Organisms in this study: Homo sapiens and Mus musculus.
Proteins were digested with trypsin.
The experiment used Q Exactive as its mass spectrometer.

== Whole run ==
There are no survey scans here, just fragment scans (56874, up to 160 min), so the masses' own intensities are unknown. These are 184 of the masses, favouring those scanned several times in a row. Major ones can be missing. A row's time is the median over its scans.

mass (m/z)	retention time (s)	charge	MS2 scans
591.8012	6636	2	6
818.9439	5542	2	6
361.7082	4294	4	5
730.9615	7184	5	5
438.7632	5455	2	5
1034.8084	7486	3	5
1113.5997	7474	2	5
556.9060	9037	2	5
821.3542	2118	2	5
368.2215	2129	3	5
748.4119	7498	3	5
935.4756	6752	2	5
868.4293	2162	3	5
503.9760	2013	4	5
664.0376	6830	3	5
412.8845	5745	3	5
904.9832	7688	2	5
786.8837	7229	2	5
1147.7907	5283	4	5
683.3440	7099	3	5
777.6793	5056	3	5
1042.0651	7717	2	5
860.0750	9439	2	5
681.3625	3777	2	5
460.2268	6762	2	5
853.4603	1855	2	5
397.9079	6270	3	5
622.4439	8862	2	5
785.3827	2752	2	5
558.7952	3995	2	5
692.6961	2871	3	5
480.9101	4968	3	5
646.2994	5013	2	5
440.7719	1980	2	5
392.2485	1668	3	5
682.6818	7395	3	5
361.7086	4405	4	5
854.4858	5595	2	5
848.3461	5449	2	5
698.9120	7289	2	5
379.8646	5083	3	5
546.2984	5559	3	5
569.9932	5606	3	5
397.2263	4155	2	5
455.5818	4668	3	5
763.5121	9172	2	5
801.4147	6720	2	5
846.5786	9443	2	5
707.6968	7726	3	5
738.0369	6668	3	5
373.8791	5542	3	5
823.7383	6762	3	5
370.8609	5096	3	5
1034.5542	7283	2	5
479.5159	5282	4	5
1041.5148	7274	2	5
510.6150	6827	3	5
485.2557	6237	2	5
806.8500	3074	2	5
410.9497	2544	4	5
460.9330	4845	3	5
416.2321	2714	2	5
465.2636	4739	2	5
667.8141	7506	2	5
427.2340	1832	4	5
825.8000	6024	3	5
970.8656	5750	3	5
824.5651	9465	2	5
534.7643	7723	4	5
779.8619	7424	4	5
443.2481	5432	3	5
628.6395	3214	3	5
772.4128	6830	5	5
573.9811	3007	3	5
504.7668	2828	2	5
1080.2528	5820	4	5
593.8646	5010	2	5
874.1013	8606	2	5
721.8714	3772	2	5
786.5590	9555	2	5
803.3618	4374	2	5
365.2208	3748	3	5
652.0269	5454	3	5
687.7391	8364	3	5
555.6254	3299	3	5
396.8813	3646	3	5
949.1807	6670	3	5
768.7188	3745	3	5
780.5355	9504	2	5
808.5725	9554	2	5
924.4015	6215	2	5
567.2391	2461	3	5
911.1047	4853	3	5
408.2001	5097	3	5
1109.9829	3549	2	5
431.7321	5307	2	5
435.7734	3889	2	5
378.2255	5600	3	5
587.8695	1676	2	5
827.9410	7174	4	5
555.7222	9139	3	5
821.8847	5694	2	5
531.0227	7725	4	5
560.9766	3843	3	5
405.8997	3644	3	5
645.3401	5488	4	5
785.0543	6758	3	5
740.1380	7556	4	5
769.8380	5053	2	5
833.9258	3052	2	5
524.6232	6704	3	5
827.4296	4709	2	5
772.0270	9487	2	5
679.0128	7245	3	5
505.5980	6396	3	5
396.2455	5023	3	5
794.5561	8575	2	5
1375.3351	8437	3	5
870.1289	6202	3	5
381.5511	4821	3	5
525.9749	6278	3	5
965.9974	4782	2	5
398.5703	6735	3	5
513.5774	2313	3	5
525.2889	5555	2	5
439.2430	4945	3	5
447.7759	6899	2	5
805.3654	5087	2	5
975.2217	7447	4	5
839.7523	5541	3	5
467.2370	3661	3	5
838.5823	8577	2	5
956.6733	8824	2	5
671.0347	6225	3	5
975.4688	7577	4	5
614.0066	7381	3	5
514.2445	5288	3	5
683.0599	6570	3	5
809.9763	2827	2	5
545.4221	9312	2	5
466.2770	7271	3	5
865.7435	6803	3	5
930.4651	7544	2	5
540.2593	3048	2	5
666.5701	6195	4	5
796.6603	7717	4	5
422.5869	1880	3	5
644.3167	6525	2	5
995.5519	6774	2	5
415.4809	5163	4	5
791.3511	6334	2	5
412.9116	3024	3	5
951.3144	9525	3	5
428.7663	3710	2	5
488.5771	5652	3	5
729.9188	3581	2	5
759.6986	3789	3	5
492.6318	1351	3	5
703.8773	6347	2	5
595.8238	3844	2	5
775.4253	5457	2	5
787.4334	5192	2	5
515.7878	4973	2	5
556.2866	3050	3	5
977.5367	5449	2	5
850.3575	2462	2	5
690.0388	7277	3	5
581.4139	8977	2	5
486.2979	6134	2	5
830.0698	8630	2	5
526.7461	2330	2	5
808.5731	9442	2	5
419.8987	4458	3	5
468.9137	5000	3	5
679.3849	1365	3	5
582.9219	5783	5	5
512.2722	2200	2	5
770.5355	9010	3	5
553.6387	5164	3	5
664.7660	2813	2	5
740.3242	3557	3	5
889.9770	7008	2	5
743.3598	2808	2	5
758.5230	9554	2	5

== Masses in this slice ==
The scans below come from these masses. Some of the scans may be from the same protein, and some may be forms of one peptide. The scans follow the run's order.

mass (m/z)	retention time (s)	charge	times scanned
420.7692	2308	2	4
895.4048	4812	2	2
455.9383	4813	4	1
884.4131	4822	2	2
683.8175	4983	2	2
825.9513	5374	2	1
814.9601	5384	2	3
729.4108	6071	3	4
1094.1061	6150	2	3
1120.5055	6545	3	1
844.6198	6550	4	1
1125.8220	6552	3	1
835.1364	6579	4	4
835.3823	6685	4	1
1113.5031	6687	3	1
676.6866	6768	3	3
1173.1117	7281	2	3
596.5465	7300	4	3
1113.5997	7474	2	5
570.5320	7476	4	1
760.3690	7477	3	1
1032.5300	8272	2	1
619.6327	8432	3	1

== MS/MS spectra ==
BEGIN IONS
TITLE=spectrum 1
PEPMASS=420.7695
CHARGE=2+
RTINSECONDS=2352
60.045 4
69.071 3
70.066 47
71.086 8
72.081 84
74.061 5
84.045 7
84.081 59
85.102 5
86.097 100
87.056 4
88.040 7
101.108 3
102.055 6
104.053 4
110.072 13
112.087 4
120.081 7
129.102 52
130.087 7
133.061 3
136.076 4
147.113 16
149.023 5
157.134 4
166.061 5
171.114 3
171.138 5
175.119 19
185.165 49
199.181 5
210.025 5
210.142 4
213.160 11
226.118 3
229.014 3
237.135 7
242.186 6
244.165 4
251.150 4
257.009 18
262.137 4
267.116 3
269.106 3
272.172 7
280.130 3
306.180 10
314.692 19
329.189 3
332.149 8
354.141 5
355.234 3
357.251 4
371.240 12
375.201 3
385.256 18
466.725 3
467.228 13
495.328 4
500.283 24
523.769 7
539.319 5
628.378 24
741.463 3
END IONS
Plausible peptides:
1. VLKDLPR [firm]
Fragment matches: {"70.066": "imm P", "72.081": "imm V", "84.081": "imm K-NH3", "86.097": "imm L/I", "88.040": "imm D", "101.108": "imm K", "112.087": "imm R-NH3", "175.119": "y1", "185.165": "a2", "213.160": "b2", "242.186": "int(LK)", "272.172": "y2", "306.180": "y5-NH3(2+)", "314.692": "y5(2+)", "385.256": "y3", "500.283": "y4", "628.378": "y5", "741.463": "y6"}

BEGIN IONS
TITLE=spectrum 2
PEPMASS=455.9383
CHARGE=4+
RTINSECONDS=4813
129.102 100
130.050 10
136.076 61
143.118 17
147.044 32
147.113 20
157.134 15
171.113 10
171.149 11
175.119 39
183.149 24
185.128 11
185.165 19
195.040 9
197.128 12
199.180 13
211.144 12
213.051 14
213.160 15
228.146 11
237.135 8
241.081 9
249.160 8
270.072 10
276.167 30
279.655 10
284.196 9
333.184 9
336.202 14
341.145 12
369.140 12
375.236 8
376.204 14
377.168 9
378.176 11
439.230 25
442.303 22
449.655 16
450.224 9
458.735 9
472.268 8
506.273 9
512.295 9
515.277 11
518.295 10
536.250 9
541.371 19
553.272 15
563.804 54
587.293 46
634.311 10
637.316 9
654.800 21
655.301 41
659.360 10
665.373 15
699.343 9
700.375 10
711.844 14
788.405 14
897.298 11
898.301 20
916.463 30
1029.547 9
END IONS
Plausible peptides:
1. VVHSYEELEENYTR and an iron(III) ion in place of three protons (+52.911 Da), position not fixed by the fragments [tentative]
Fragment matches: {"136.076": "imm Y", "171.149": "a2", "175.119": "y1", "276.167": "y2", "336.202": "b3", "439.230": "y3", "536.250": "y4-NH3", "553.272": "y4", "897.298": "b7"}

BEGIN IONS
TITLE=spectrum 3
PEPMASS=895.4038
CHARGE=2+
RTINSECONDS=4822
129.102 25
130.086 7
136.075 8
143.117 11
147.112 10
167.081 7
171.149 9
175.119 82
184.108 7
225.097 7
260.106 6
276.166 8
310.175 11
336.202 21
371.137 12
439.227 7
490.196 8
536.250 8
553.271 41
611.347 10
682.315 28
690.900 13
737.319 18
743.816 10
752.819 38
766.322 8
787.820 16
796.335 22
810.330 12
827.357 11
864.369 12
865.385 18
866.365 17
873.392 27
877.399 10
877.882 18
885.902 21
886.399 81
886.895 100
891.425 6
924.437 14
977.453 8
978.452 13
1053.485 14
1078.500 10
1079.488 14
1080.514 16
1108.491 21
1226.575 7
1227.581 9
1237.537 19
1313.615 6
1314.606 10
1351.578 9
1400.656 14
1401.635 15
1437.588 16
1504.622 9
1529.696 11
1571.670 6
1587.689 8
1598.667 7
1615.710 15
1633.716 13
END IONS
Plausible peptides:
1. VVHSYEELEENYTR with a sodium ion in place of a proton (+21.982 Da) (unlocalised) [good]
Fragment matches: {"136.075": "imm Y", "171.149": "a2", "175.119": "y1", "225.097": "int(HS)", "276.166": "y2", "336.202": "b3", "439.227": "y3", "536.250": "y4-NH3", "553.271": "y4", "682.315": "y5", "737.319": "b6", "787.820": "y12-NH3(2+)", "796.335": "y12(2+)", "866.365": "b7", "886.399": "p-H2O(2+)", "886.895": "p-NH3(2+)", "924.437": "y7", "1053.485": "y8", "1108.491": "b9", "1237.537": "b10", "1351.578": "b11", "1437.588": "y11-NH3", "1587.689": "a13", "1598.667": "b13-NH3", "1615.710": "b13"}

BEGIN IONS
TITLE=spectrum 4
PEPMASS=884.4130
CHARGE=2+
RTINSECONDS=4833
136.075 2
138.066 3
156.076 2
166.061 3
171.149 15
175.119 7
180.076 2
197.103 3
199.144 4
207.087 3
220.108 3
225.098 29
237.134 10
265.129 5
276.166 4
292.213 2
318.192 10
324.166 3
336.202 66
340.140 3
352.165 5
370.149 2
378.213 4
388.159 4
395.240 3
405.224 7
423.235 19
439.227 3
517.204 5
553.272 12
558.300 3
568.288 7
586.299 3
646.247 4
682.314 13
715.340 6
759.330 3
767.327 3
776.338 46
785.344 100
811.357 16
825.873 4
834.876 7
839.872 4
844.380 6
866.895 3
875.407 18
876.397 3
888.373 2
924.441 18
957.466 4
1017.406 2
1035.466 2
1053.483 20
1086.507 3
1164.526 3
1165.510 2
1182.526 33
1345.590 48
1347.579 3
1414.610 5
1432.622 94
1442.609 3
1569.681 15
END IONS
Relative to scan 3, the neutral mass is about 21.98 Da lighter. The peaks in common include that scan's b3, y1, y2, y3, y4, y5, y7 and y8. Moved by the same mass, divided by the ion's charge: scan 3's b6 to 715.340, b7 to 844.380, b9 to 1086.507, y12(2+) to 785.344.
Plausible peptides:
1. VVHSYEELEENYTR [firm]
Fragment matches: {"136.075": "imm Y", "171.149": "a2", "175.119": "y1", "197.103": "int(HS-CO)", "199.144": "b2", "207.087": "int(HS-H2O)", "225.098": "int(HS)", "237.134": "int(VH)", "276.166": "y2", "318.192": "b3-H2O", "324.166": "int(VHS)", "336.202": "b3", "370.149": "int(HSY-H2O)", "388.159": "int(HSY)", "395.240": "a4", "405.224": "b4-H2O", "423.235": "b4", "439.227": "y3", "517.204": "int(HSYE)", "553.272": "y4", "558.300": "a5", "568.288": "b5-H2O", "586.299": "b5", "682.314": "y5", "715.340": "b6", "776.338": "y12-H2O(2+)", "785.344": "y12(2+)", "811.357": "y6", "825.873": "y13-H2O(2+)", "834.876": "y13(2+)", "844.380": "b7", "875.407": "p-H2O(2+)", "924.441": "y7", "957.466": "b8", "1035.466": "y8-H2O", "1053.483": "y8", "1086.507": "b9", "1164.526": "y9-H2O", "1182.526": "y9", "1345.590": "y10", "1414.610": "y11-H2O", "1432.622": "y11", "1569.681": "y12"}

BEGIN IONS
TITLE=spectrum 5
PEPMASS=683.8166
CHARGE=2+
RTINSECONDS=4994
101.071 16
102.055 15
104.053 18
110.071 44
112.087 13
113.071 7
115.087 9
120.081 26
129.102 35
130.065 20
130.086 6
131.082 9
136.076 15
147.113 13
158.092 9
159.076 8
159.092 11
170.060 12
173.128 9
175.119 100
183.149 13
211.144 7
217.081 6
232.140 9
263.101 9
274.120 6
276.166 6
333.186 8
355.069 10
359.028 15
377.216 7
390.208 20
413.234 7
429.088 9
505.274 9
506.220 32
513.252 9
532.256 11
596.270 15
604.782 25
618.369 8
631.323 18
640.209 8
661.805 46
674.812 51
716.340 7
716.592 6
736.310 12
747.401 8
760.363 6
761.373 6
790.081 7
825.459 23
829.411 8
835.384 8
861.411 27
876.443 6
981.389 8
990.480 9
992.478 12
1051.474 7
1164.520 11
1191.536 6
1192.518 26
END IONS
Plausible peptides:
1. GTPLDTEVPMER with a sodium ion in place of a proton (+21.982 Da); the site is not settled [good]
Fragment matches: {"102.055": "imm E", "104.053": "imm M", "112.087": "imm R-NH3", "131.082": "a2", "158.092": "y1-NH3", "159.076": "b2", "175.119": "y1", "183.149": "int(PL-CO)", "211.144": "int(PL)", "506.220": "b5", "532.256": "y4", "596.270": "y10-NH3(2+)", "604.782": "y10(2+)", "631.323": "y5", "674.812": "p-H2O(2+)", "736.310": "b7", "760.363": "y6", "835.384": "b8", "861.411": "y7", "981.389": "y8-NH3", "1164.520": "a11", "1191.536": "y10-NH3", "1192.518": "b11"}

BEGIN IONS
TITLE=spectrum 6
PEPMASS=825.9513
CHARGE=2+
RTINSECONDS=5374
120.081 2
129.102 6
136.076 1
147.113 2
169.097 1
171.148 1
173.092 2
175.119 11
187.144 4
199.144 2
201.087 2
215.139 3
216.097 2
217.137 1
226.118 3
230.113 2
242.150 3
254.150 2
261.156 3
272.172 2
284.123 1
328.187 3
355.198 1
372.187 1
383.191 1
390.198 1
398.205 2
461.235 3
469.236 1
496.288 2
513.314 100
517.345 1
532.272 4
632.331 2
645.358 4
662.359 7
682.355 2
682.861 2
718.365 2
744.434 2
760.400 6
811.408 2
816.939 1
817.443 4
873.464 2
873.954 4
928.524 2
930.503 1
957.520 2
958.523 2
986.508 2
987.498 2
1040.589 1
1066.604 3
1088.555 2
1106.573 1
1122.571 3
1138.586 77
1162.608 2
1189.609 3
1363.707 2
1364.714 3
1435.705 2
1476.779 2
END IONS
Plausible peptides: no confident match

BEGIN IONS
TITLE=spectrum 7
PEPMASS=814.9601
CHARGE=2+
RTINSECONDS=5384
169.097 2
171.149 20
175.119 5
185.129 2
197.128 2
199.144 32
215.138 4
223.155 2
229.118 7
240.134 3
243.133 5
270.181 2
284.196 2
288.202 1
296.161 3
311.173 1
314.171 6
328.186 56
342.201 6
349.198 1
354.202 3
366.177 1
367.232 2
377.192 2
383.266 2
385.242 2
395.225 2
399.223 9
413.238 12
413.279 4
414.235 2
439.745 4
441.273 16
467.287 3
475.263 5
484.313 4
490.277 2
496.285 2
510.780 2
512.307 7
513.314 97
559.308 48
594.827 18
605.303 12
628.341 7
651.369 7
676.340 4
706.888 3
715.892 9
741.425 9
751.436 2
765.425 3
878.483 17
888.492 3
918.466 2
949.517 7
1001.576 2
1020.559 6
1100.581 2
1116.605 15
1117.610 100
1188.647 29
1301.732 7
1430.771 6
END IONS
Plausible peptides:
1. VVEIAPAAHLDPQLR [firm]
Fragment matches: {"169.097": "int(AP)", "171.149": "a2", "175.119": "y1", "185.129": "int(IA)", "199.144": "b2", "215.138": "int(EI-CO)", "229.118": "int(VE)", "240.134": "int(APA)", "243.133": "int(EI)", "288.202": "y2", "296.161": "int(EIA-H2O)", "311.173": "int(APAA)", "314.171": "int(EIA)", "328.186": "b3", "342.201": "int(VEI)", "366.177": "int(HLD)", "377.192": "int(PAAH)", "413.238": "int(VEIA)", "439.745": "y7(2+)", "441.273": "b4", "475.263": "y8(2+)", "484.313": "a5", "490.277": "int(PAAHL)", "496.285": "y4-NH3", "510.780": "y9(2+)", "512.307": "b5", "513.314": "y4", "559.308": "y10(2+)", "594.827": "y11(2+)", "605.303": "int(PAAHLD)", "628.341": "y5", "651.369": "y12(2+)", "706.888": "y13-H2O(2+)", "715.892": "y13(2+)", "741.425": "y6", "751.436": "b8", "765.425": "y14(2+)", "878.483": "y7", "888.492": "b9", "949.517": "y8", "1001.576": "b10", "1020.559": "y9", "1100.581": "y10-NH3", "1116.605": "b11", "1117.610": "y10", "1188.647": "y11", "1301.732": "y12", "1430.771": "y13"}

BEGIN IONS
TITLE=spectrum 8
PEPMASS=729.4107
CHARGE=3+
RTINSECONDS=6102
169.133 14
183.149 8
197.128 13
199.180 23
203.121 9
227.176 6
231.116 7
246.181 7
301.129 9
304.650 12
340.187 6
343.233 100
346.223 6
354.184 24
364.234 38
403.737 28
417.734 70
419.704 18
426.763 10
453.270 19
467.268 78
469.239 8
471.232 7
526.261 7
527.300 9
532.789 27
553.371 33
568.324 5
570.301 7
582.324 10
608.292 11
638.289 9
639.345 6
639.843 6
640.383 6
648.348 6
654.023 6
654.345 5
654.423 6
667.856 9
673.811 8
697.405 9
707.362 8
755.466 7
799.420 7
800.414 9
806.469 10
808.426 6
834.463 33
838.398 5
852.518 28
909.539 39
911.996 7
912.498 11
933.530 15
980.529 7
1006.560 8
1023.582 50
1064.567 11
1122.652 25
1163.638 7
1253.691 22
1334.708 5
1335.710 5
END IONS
Plausible peptides:
1. LLHYLGHVMVNGPTTPIPVK [firm]
Fragment matches: {"169.133": "int(PV-CO)", "197.128": "int(PV)", "199.180": "a2", "203.121": "int(VM-CO)", "227.176": "b2", "231.116": "int(VM)", "246.181": "y2", "301.129": "int(HY)", "343.233": "y3", "346.223": "b3-H2O", "364.234": "b3", "417.734": "b7(2+)", "426.763": "y8(2+)", "467.268": "b8(2+)", "471.232": "int(HYLG)", "527.300": "b4", "532.789": "b9(2+)", "553.371": "y5", "582.324": "b10(2+)", "639.345": "b11(2+)", "639.843": "b11(2+) isotope", "640.383": "b5", "654.023": "y18(3+)", "654.423": "y6", "667.856": "b12(2+)", "697.405": "b6", "755.466": "y7", "806.469": "a7", "808.426": "b15-H2O(2+)", "834.463": "b7", "852.518": "y8", "909.539": "y9", "911.996": "y17(2+)", "912.498": "y17(2+) isotope", "933.530": "b8", "980.529": "y18(2+)", "1006.560": "y10-NH3", "1023.582": "y10", "1064.567": "b9", "1122.652": "y11", "1163.638": "b10", "1253.691": "y12", "1334.708": "b12", "1335.710": "b12 isotope"}

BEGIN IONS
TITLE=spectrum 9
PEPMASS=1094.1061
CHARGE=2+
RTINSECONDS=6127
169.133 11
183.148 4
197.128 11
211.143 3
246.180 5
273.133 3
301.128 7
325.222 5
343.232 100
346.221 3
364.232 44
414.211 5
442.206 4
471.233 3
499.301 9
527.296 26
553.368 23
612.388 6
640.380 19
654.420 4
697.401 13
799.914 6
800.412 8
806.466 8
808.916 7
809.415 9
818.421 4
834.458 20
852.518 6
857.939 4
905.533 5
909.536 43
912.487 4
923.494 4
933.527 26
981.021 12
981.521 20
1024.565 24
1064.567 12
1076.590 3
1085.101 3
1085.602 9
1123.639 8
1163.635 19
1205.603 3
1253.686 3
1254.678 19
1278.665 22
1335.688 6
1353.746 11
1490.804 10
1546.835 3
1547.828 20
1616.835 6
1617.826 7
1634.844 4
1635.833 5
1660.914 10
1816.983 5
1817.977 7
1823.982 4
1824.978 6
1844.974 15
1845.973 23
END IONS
Compared with scan 8, the neutral mass is about 0.99 Da heavier. The peaks in common include that scan's b9, b10, y2, y3, y5, y6, y8 and y9. Moved by the same mass, divided by the ion's charge: scan 8's b12 to 1335.688, y10 to 1024.565, y11 to 1123.639, y12 to 1254.678, y17(2+) to 912.487.
Plausible peptides:
1. LLHYLGHVMVN(+0.98)GPTTPIPVK [firm]
Fragment matches: {"169.133": "int(PV-CO)", "183.148": "int(PI-CO)", "197.128": "int(PV)", "211.143": "int(PI)", "246.180": "y2", "273.133": "int(HY-CO)", "301.128": "int(HY)", "325.222": "y3-H2O", "343.232": "y3", "346.221": "b3-H2O", "364.232": "b3", "414.211": "int(LHY)", "471.233": "int(HYLG)", "499.301": "a4", "527.296": "b4", "553.368": "y5", "612.388": "a5", "640.380": "b5", "654.420": "y6", "697.401": "b6", "806.466": "a7", "808.916": "b15-H2O(2+)", "809.415": "b15-NH3(2+)", "834.458": "b7", "852.518": "y8", "857.939": "b16-NH3(2+)", "905.533": "a8", "909.536": "y9", "912.487": "y17(2+)", "933.527": "b8", "981.021": "y18(2+)", "981.521": "y18(2+) isotope", "1024.565": "y10", "1064.567": "b9", "1085.101": "p-H2O(2+)", "1085.602": "p-NH3(2+)", "1123.639": "y11", "1163.635": "b10", "1254.678": "y12", "1278.665": "b11", "1335.688": "b12", "1353.746": "y13", "1490.804": "y14", "1547.828": "y15", "1616.835": "b15-H2O", "1617.826": "b15-NH3", "1634.844": "b15", "1660.914": "y16", "1816.983": "a17", "1817.977": "a17 isotope", "1823.982": "y17", "1824.978": "y17 isotope", "1844.974": "b17", "1845.973": "b17 isotope"}

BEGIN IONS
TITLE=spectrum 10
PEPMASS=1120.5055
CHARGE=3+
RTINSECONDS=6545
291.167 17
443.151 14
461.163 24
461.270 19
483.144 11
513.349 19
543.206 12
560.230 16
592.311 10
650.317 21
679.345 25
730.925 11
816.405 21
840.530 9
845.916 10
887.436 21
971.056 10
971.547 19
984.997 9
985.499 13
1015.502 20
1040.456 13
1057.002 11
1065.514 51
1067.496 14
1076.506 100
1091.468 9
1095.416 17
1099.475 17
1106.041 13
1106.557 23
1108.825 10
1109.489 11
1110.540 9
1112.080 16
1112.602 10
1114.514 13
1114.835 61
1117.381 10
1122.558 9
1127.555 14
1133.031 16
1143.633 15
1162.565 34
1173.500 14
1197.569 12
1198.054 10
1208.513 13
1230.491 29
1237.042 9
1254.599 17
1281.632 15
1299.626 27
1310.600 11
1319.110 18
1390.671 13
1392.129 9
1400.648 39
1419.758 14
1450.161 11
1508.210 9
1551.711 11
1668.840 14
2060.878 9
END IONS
Plausible peptides: unknown

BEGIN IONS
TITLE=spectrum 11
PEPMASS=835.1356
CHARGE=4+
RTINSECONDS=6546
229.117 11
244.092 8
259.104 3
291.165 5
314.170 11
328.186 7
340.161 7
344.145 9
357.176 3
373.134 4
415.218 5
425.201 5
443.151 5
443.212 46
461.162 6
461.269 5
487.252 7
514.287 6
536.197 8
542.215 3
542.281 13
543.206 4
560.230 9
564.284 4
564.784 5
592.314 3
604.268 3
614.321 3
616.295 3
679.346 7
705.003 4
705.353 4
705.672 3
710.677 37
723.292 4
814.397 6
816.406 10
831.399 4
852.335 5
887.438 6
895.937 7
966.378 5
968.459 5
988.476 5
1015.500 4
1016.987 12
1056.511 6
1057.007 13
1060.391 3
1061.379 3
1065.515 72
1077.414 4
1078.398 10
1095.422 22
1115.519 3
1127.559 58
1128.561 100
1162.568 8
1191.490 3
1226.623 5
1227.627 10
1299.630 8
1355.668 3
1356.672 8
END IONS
Plausible peptides:
1. SGNSDVYENEIPGGQYTNLHFQAHSMGLGSK [firm]
Fragment matches: {"244.092": "int(EN)", "259.104": "b3", "291.165": "y3", "340.161": "int(PGGQ)", "357.176": "int(NEI)", "373.134": "int(ENE)", "443.151": "b5-H2O", "461.162": "b5", "461.269": "y5", "536.197": "int(YENE)", "542.215": "b6-H2O", "543.206": "b6-NH3", "560.230": "b6", "592.314": "y6", "604.268": "int(PGGQYT)", "679.346": "y7", "710.677": "y20(3+)", "723.292": "b7", "814.397": "y15(2+)", "816.406": "y8", "852.335": "b8", "887.438": "y9", "895.937": "y16(2+)", "966.378": "b9", "988.476": "y18(2+)", "1015.500": "y10", "1016.987": "y19(2+)", "1056.511": "y20-H2O(2+)", "1057.007": "y20-NH3(2+)", "1065.515": "y20(2+)", "1077.414": "b10-H2O", "1078.398": "b10-NH3", "1095.422": "b10", "1162.568": "y11", "1191.490": "b11-NH3", "1299.630": "y12"}
Likely co-fragmented peptide: VDVEVPDVSLEGPEGK [z=2] - b3 314.170, b4 443.212, y5 487.252, b5 542.281, y6 616.295, y11 1127.559, y12 1226.623, y13 1355.668

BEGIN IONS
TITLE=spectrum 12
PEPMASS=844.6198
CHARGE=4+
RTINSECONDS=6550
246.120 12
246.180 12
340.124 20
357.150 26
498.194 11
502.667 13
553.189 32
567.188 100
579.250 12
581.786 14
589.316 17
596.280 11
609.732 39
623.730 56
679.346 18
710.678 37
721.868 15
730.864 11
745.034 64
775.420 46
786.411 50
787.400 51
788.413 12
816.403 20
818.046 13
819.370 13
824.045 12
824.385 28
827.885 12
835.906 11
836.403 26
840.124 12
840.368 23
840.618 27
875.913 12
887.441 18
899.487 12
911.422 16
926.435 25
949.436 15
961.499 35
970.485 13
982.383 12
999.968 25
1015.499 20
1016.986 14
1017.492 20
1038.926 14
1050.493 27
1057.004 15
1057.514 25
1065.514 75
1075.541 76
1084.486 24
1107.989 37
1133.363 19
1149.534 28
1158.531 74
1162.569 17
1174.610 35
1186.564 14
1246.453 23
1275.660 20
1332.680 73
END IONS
Plausible peptides:
1. SGNSDVYENEIPGGQYTNLHFQAHSMGLGSK and a calcium ion in place of two protons (+37.947 Da), position not fixed by the fragments [tentative]
Fragment matches: {"581.786": "y11(2+)", "679.346": "y7", "710.678": "y20(3+)", "816.403": "y8", "840.124": "p-H2O(4+)", "840.368": "p-NH3(4+)", "840.618": "p-NH3(4+) isotope", "887.441": "y9", "1015.499": "y10", "1016.986": "y19(2+)", "1017.492": "y19(2+) isotope", "1057.004": "y20-NH3(2+)", "1057.514": "y20-NH3(2+) isotope", "1065.514": "y20(2+)", "1133.363": "b10", "1162.569": "y11", "1246.453": "b11"}

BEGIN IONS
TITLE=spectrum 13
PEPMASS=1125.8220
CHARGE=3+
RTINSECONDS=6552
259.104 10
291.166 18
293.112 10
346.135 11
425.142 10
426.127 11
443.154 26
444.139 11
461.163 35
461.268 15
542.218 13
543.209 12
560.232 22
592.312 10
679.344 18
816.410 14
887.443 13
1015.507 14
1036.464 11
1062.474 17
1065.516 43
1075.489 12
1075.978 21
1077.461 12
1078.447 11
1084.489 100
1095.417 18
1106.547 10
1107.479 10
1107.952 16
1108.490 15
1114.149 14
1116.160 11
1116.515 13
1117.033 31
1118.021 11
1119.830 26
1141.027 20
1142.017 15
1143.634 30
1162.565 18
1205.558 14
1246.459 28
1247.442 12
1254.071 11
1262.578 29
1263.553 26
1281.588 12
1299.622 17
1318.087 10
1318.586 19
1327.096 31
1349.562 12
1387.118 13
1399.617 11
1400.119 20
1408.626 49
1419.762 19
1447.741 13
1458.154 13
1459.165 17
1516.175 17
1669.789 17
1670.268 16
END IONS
Plausible peptides: not identified

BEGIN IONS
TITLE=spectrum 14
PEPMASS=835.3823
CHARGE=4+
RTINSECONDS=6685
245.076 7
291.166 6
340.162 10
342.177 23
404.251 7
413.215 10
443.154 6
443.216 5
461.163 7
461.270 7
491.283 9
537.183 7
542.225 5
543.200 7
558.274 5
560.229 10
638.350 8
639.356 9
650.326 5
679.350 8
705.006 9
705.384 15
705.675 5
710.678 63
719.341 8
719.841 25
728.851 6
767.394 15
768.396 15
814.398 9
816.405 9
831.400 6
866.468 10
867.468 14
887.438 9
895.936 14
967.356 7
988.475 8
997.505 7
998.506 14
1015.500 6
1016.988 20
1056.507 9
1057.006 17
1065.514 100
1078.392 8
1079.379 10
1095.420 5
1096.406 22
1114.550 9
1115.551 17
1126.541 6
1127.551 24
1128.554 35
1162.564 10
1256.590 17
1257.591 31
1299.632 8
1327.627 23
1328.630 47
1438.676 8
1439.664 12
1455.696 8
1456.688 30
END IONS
Compared with scan 11, the neutral mass is about 0.99 Da heavier. Shared peaks include that scan's y11, y12, y15(2+), y16(2+), y18(2+), y19(2+), y20(2+) and y20(3+). Moved by the same mass: scan 11's b9 to 967.356, b10 to 1096.406.
Plausible peptides:
1. SGNSDVYEN(+0.98)EIPGGQYTNLHFQAHSMGLGSK [good]
Fragment matches: {"245.076": "int(EN(+0.98))", "291.166": "y3", "340.162": "int(PGGQ)", "404.251": "y4", "443.154": "b5-H2O", "461.163": "b5", "461.270": "y5", "537.183": "int(YEN(+0.98)E)", "542.225": "b6-H2O", "543.200": "b6-NH3", "560.229": "b6", "679.350": "y7", "710.678": "y20(3+)", "814.398": "y15(2+)", "816.405": "y8", "887.438": "y9", "895.936": "y16(2+)", "967.356": "b9", "988.475": "y18(2+)", "1015.500": "y10", "1016.988": "y19(2+)", "1056.507": "y20-H2O(2+)", "1057.006": "y20-NH3(2+)", "1065.514": "y20(2+)", "1078.392": "b10-H2O", "1079.379": "b10-NH3", "1096.406": "b10", "1162.564": "y11", "1299.632": "y12", "1439.664": "y26(2+)"}

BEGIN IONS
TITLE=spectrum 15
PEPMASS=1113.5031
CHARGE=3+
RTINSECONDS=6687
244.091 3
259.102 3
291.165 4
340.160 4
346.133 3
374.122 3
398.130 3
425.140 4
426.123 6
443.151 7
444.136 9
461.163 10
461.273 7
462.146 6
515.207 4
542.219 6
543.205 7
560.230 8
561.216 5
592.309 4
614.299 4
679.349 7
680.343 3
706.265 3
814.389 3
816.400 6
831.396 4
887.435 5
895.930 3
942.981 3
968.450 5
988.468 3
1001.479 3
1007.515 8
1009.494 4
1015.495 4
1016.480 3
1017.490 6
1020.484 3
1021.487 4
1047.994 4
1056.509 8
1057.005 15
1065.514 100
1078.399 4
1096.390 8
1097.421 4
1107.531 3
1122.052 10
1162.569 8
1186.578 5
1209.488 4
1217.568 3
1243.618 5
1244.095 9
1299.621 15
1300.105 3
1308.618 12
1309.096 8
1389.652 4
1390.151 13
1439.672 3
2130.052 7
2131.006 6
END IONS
Same neutral mass as scan 14, at another charge and at about the same time. Shared peaks include scan 14's y10, y11, y12, y15(2+), y16(2+), y18(2+), y20(2+) and y26(2+).
Plausible peptides:
1. SGNSDVYEN(+0.98)EIPGGQYTNLHFQAHSMGLGSK [firm]
Fragment matches: {"259.102": "b3", "291.165": "y3", "340.160": "int(PGGQ)", "346.133": "b4", "443.151": "b5-H2O", "444.136": "b5-NH3", "461.163": "b5", "461.273": "y5", "542.219": "b6-H2O", "543.205": "b6-NH3", "560.230": "b6", "592.309": "y6", "679.349": "y7", "706.265": "b7-NH3", "814.389": "y15(2+)", "816.400": "y8", "887.435": "y9", "895.930": "y16(2+)", "988.468": "y18(2+)", "1015.495": "y10", "1056.509": "y20-H2O(2+)", "1057.005": "y20-NH3(2+)", "1065.514": "y20(2+)", "1078.399": "b10-H2O", "1096.390": "b10", "1122.052": "y21(2+)", "1162.569": "y11", "1186.578": "y22(2+)", "1209.488": "b11", "1244.095": "y23(2+)", "1299.621": "y12", "1300.105": "y24-NH3(2+)", "1308.618": "y24(2+)", "1390.151": "y25(2+)", "1439.672": "y26(2+)", "2130.052": "y20"}

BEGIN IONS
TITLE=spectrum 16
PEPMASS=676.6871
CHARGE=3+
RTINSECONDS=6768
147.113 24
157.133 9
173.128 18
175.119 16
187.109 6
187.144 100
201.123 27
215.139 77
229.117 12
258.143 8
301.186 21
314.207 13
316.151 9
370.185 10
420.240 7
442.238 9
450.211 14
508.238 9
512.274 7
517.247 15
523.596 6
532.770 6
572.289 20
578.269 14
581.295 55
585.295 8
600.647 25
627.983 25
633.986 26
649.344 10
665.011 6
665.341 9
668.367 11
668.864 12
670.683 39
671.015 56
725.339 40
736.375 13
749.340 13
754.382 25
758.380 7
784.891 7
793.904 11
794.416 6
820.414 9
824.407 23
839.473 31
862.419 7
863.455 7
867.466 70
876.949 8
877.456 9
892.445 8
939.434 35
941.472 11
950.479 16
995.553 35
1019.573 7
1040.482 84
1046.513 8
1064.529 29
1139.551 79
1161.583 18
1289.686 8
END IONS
Plausible peptides: no reliable match

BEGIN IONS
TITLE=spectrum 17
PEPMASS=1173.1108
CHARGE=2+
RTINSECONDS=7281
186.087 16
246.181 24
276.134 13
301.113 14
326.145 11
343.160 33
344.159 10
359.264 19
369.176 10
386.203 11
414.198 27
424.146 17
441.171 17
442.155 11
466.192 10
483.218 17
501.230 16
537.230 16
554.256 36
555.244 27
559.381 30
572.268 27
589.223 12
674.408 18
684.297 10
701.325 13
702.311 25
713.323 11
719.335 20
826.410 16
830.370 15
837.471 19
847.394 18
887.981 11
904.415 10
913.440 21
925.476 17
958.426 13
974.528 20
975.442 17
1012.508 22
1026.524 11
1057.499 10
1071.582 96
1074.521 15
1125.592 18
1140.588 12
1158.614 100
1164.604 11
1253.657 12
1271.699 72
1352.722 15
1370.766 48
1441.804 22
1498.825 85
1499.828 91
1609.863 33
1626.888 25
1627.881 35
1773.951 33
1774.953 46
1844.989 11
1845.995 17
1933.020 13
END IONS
Plausible peptides:
1. LDNASAFQGAVISPHYDSLLVK [firm]
Fragment matches: {"186.087": "int(NA)", "246.181": "y2", "276.134": "int(FQ)", "301.113": "int(DNA)", "343.160": "b3", "344.159": "int(NASA)", "359.264": "y3", "386.203": "a4", "414.198": "b4", "483.218": "b5-H2O", "501.230": "b5", "554.256": "b6-H2O", "555.244": "b6-NH3", "559.381": "y5", "572.268": "b6", "674.408": "y6", "701.325": "b7-H2O", "702.311": "b7-NH3", "713.323": "int(PHYDSL)", "719.335": "b7", "830.370": "b8-NH3", "837.471": "y7", "847.394": "b8", "904.415": "b9", "958.426": "b10-NH3", "974.528": "y8", "1057.499": "b11-NH3", "1071.582": "y9", "1074.521": "b11", "1158.614": "y10", "1164.604": "p-NH3(2+)", "1271.699": "y11", "1370.766": "y12", "1441.804": "y13", "1498.825": "y14", "1499.828": "y14 isotope", "1609.863": "y15-NH3", "1626.888": "y15", "1627.881": "y15 isotope", "1773.951": "y16", "1774.953": "y16 isotope", "1844.989": "y17", "1845.995": "y17 isotope"}

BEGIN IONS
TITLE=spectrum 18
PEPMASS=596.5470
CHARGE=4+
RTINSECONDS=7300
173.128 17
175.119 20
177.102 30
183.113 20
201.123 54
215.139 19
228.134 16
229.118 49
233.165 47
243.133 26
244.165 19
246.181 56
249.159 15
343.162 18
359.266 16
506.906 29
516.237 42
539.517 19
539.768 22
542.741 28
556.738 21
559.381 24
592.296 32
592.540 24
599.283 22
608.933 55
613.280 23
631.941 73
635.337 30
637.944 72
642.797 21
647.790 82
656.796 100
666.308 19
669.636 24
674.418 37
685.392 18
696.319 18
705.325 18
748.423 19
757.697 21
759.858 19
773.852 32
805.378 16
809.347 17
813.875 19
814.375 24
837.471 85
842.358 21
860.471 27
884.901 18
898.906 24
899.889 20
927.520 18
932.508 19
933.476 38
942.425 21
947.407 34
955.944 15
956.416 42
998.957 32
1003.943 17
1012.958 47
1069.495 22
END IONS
Plausible peptides: unidentified

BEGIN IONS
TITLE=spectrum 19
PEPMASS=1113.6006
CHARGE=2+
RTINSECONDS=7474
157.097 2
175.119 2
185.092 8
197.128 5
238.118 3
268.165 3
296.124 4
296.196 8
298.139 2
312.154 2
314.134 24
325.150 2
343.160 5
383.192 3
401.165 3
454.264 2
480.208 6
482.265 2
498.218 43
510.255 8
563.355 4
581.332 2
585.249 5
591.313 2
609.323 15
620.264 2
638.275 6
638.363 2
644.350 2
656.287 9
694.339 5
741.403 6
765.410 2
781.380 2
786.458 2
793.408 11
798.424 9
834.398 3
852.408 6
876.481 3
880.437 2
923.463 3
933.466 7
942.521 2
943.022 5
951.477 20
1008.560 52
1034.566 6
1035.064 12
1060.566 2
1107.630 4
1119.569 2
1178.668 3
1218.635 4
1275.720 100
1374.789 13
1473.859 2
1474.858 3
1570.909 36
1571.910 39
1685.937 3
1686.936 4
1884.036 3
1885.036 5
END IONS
Plausible peptides:
1. ASPSPTDPVVPAVPIGPPPAGFR [firm]
Fragment matches: {"157.097": "int(SP-CO)", "175.119": "y1", "185.092": "int(SP)", "197.128": "int(PV)", "238.118": "b3-H2O", "268.165": "int(VPA)", "296.124": "int(PTD-H2O)", "296.196": "int(PVV)", "312.154": "int(DPV)", "314.134": "int(PTD)", "325.150": "b4-H2O", "343.160": "b4", "383.192": "int(PSPT)", "401.165": "int(SPTD)", "498.218": "int(PSPTD)", "510.255": "int(PTDPV)", "563.355": "int(PVVPAV)", "609.323": "int(PTDPVV)", "638.275": "b7-H2O", "638.363": "y13(2+)", "644.350": "y6", "656.287": "b7", "741.403": "y7", "798.424": "y8", "834.398": "b9-H2O", "852.408": "b9", "933.466": "b10-H2O", "942.521": "y19(2+)", "943.022": "y19(2+) isotope", "951.477": "b10", "1008.560": "y10", "1034.566": "y21(2+)", "1035.064": "y21(2+) isotope", "1107.630": "y11", "1119.569": "b12", "1178.668": "y12", "1218.635": "b13", "1275.720": "y13", "1374.789": "y14", "1473.859": "y15", "1474.858": "y15 isotope", "1570.909": "y16", "1571.910": "y16 isotope", "1685.937": "y17", "1686.936": "y17 isotope", "1884.036": "y19", "1885.036": "y19 isotope"}

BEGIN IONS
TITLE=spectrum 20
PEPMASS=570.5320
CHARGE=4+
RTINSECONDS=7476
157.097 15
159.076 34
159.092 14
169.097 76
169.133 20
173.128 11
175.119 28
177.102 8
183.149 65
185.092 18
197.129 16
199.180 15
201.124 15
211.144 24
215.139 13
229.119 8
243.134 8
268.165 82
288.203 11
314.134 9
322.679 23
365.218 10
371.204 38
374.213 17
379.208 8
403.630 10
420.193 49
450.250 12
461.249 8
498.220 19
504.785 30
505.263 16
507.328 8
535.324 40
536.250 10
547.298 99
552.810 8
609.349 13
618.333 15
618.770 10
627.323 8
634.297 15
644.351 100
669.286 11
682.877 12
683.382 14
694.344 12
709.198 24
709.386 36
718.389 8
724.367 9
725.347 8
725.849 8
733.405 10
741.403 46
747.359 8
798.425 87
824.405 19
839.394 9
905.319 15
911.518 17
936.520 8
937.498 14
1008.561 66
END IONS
Relative to scan 19, this peptide measures about 52.91 Da heavier. Shared peaks include scan 19's y1, y6, y7, y8 and y10. Shifted by that mass: that scan's b7 to 709.198, b9 to 905.319.
Plausible peptides:
1. ASPSPTDPVVPAVPIGPPPAGFR and an iron(III) ion in place of three protons (+52.911 Da), position not fixed by the fragments [good]
Fragment matches: {"157.097": "int(SP-CO)", "159.076": "b2", "169.097": "int(PA)", "169.133": "int(PV-CO)", "175.119": "y1", "183.149": "int(PI-CO)", "185.092": "int(SP)", "197.129": "int(PV)", "211.144": "int(PI)", "268.165": "int(VPA)", "322.679": "y6(2+)", "365.218": "int(PAVP)", "371.204": "y7(2+)", "379.208": "y3", "450.250": "y4", "504.785": "y10(2+)", "535.324": "int(PAVPIG)", "547.298": "y5", "627.323": "y6-NH3", "644.351": "y6", "709.198": "b7", "741.403": "y7", "798.425": "y8", "905.319": "b9", "1008.561": "y10"}

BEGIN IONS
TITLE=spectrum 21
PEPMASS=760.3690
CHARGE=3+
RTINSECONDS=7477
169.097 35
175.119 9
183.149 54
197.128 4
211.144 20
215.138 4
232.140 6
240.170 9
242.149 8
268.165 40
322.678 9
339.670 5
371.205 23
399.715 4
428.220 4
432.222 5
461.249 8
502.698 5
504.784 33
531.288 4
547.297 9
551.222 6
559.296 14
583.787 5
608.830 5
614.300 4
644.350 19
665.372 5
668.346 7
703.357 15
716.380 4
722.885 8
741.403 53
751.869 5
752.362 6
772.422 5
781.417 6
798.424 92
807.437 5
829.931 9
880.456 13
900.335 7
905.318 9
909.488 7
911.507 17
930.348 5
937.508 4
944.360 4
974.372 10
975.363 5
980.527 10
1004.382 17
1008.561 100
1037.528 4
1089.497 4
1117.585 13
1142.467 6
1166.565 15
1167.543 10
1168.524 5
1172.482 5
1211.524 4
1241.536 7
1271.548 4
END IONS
Plausible peptides:
1. ASPSPTDPVVPAVPIGPPPAGFR + an iron(III) ion in place of three protons (+52.911 Da) (site open) [tentative]
Fragment matches: {"169.097": "int(PA)", "175.119": "y1", "183.149": "int(PI-CO)", "197.128": "int(PV)", "211.144": "int(PI)", "268.165": "int(VPA)", "322.678": "y6(2+)", "371.205": "y7(2+)", "399.715": "y8(2+)", "504.784": "y10(2+)", "547.297": "y5", "644.350": "y6", "741.403": "y7", "798.424": "y8", "905.318": "b9", "911.507": "y9", "1004.382": "b10", "1008.561": "y10", "1172.482": "b12", "1271.548": "b13"}

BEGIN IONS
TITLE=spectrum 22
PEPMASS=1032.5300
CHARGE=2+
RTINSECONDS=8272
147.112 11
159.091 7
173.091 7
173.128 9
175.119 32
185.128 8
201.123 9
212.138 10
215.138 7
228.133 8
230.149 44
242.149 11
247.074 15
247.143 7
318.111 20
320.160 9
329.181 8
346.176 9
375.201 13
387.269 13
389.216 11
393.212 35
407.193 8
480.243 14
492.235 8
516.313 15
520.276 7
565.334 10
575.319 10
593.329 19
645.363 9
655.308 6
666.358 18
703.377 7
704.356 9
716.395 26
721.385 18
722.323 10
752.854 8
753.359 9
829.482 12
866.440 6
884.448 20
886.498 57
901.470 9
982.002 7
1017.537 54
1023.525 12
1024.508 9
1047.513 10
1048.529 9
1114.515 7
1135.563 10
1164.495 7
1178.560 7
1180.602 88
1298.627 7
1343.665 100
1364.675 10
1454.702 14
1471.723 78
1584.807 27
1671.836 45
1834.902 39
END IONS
Plausible peptides:
1. TKYSLQYYMGLAEELVR [firm]
Fragment matches: {"173.128": "int(SL-CO)", "175.119": "y1", "185.128": "int(LA)", "201.123": "int(SL)", "212.138": "b2-H2O", "230.149": "b2", "242.149": "int(LQ)", "329.181": "int(SLQ)", "375.201": "b3-H2O", "387.269": "y3", "393.212": "b3", "480.243": "b4", "516.313": "y4", "565.334": "a5", "575.319": "b5-H2O", "593.329": "b5", "703.377": "b6-H2O", "704.356": "b6-NH3", "716.395": "y6", "721.385": "b6", "829.482": "y7", "866.440": "b7-H2O", "884.448": "b7", "886.498": "y8", "982.002": "y16(2+)", "1017.537": "y9", "1023.525": "p-H2O(2+)", "1047.513": "b8", "1178.560": "b9", "1180.602": "y10", "1343.665": "y11", "1454.702": "y12-NH3", "1471.723": "y12", "1584.807": "y13", "1671.836": "y14", "1834.902": "y15"}

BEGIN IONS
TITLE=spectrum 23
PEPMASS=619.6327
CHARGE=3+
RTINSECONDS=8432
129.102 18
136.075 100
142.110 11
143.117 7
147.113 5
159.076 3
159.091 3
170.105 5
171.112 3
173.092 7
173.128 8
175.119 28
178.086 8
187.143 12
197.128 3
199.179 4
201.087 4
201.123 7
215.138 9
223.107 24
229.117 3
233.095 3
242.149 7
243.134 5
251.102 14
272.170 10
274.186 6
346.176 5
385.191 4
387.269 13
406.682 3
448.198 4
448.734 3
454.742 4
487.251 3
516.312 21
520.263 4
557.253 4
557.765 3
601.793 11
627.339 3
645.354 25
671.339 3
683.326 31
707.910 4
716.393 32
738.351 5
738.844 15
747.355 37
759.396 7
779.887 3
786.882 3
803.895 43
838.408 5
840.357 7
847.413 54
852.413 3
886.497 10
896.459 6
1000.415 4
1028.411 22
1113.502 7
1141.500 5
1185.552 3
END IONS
Plausible peptides: unidentified

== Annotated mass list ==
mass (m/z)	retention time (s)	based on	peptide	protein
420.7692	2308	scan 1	VLKDLPR	PC
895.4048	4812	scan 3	VVHSYEELEENYTR plus a sodium ion in place of a proton (+21.982 Da), site not determined	PC
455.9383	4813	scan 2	VVHSYEELEENYTR, carrying an iron(III) ion in place of three protons (+52.911 Da) at an undetermined site (only a guess)	PC, if the peptide is right
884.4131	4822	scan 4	VVHSYEELEENYTR	PC
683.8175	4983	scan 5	GTPLDTEVPMER, carrying a sodium ion in place of a proton (+21.982 Da) at an undetermined site	PC
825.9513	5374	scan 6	not assigned	-
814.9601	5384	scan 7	VVEIAPAAHLDPQLR	PC
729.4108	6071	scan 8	LLHYLGHVMVNGPTTPIPVK	PC
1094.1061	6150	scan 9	LLHYLGHVMVN(+0.98)GPTTPIPVK	PC
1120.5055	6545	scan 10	not assigned	-
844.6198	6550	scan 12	SGNSDVYENEIPGGQYTNLHFQAHSMGLGSK, carrying a calcium ion in place of two protons (+37.947 Da) at an undetermined site (only a guess)	PC, if the peptide is right
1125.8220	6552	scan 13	not assigned	-
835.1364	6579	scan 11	SGNSDVYENEIPGGQYTNLHFQAHSMGLGSK	PC
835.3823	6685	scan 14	SGNSDVYEN(+0.98)EIPGGQYTNLHFQAHSMGLGSK	PC
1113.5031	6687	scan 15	SGNSDVYEN(+0.98)EIPGGQYTNLHFQAHSMGLGSK	PC
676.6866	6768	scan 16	not assigned	-
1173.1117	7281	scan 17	LDNASAFQGAVISPHYDSLLVK	PC
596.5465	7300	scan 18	not assigned	-
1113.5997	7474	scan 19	ASPSPTDPVVPAVPIGPPPAGFR	PC
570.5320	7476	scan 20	ASPSPTDPVVPAVPIGPPPAGFR with an iron(III) ion in place of three protons (+52.911 Da) (unlocalised)	PC
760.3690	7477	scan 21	ASPSPTDPVVPAVPIGPPPAGFR and an iron(III) ion in place of three protons (+52.911 Da), position not fixed by the fragments (only a guess)	PC, if the peptide is right
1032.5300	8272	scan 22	TKYSLQYYMGLAEELVR	PC
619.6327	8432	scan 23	not assigned	-

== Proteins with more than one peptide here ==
- Scans 1, 3, 4, 5, 7, 8, 9, 11, 14, 15, 17, 19, 20 and 22: 9 peptides of Pyruvate carboxylase, mitochondrial (PC, P11498). These scans cover residues 206-219, 274-288, 407-428, 500-542, 716-732, 819-830, 856-886 and 967-973 of its 1178 residues. Scans 2, 12 and 21 may belong here too.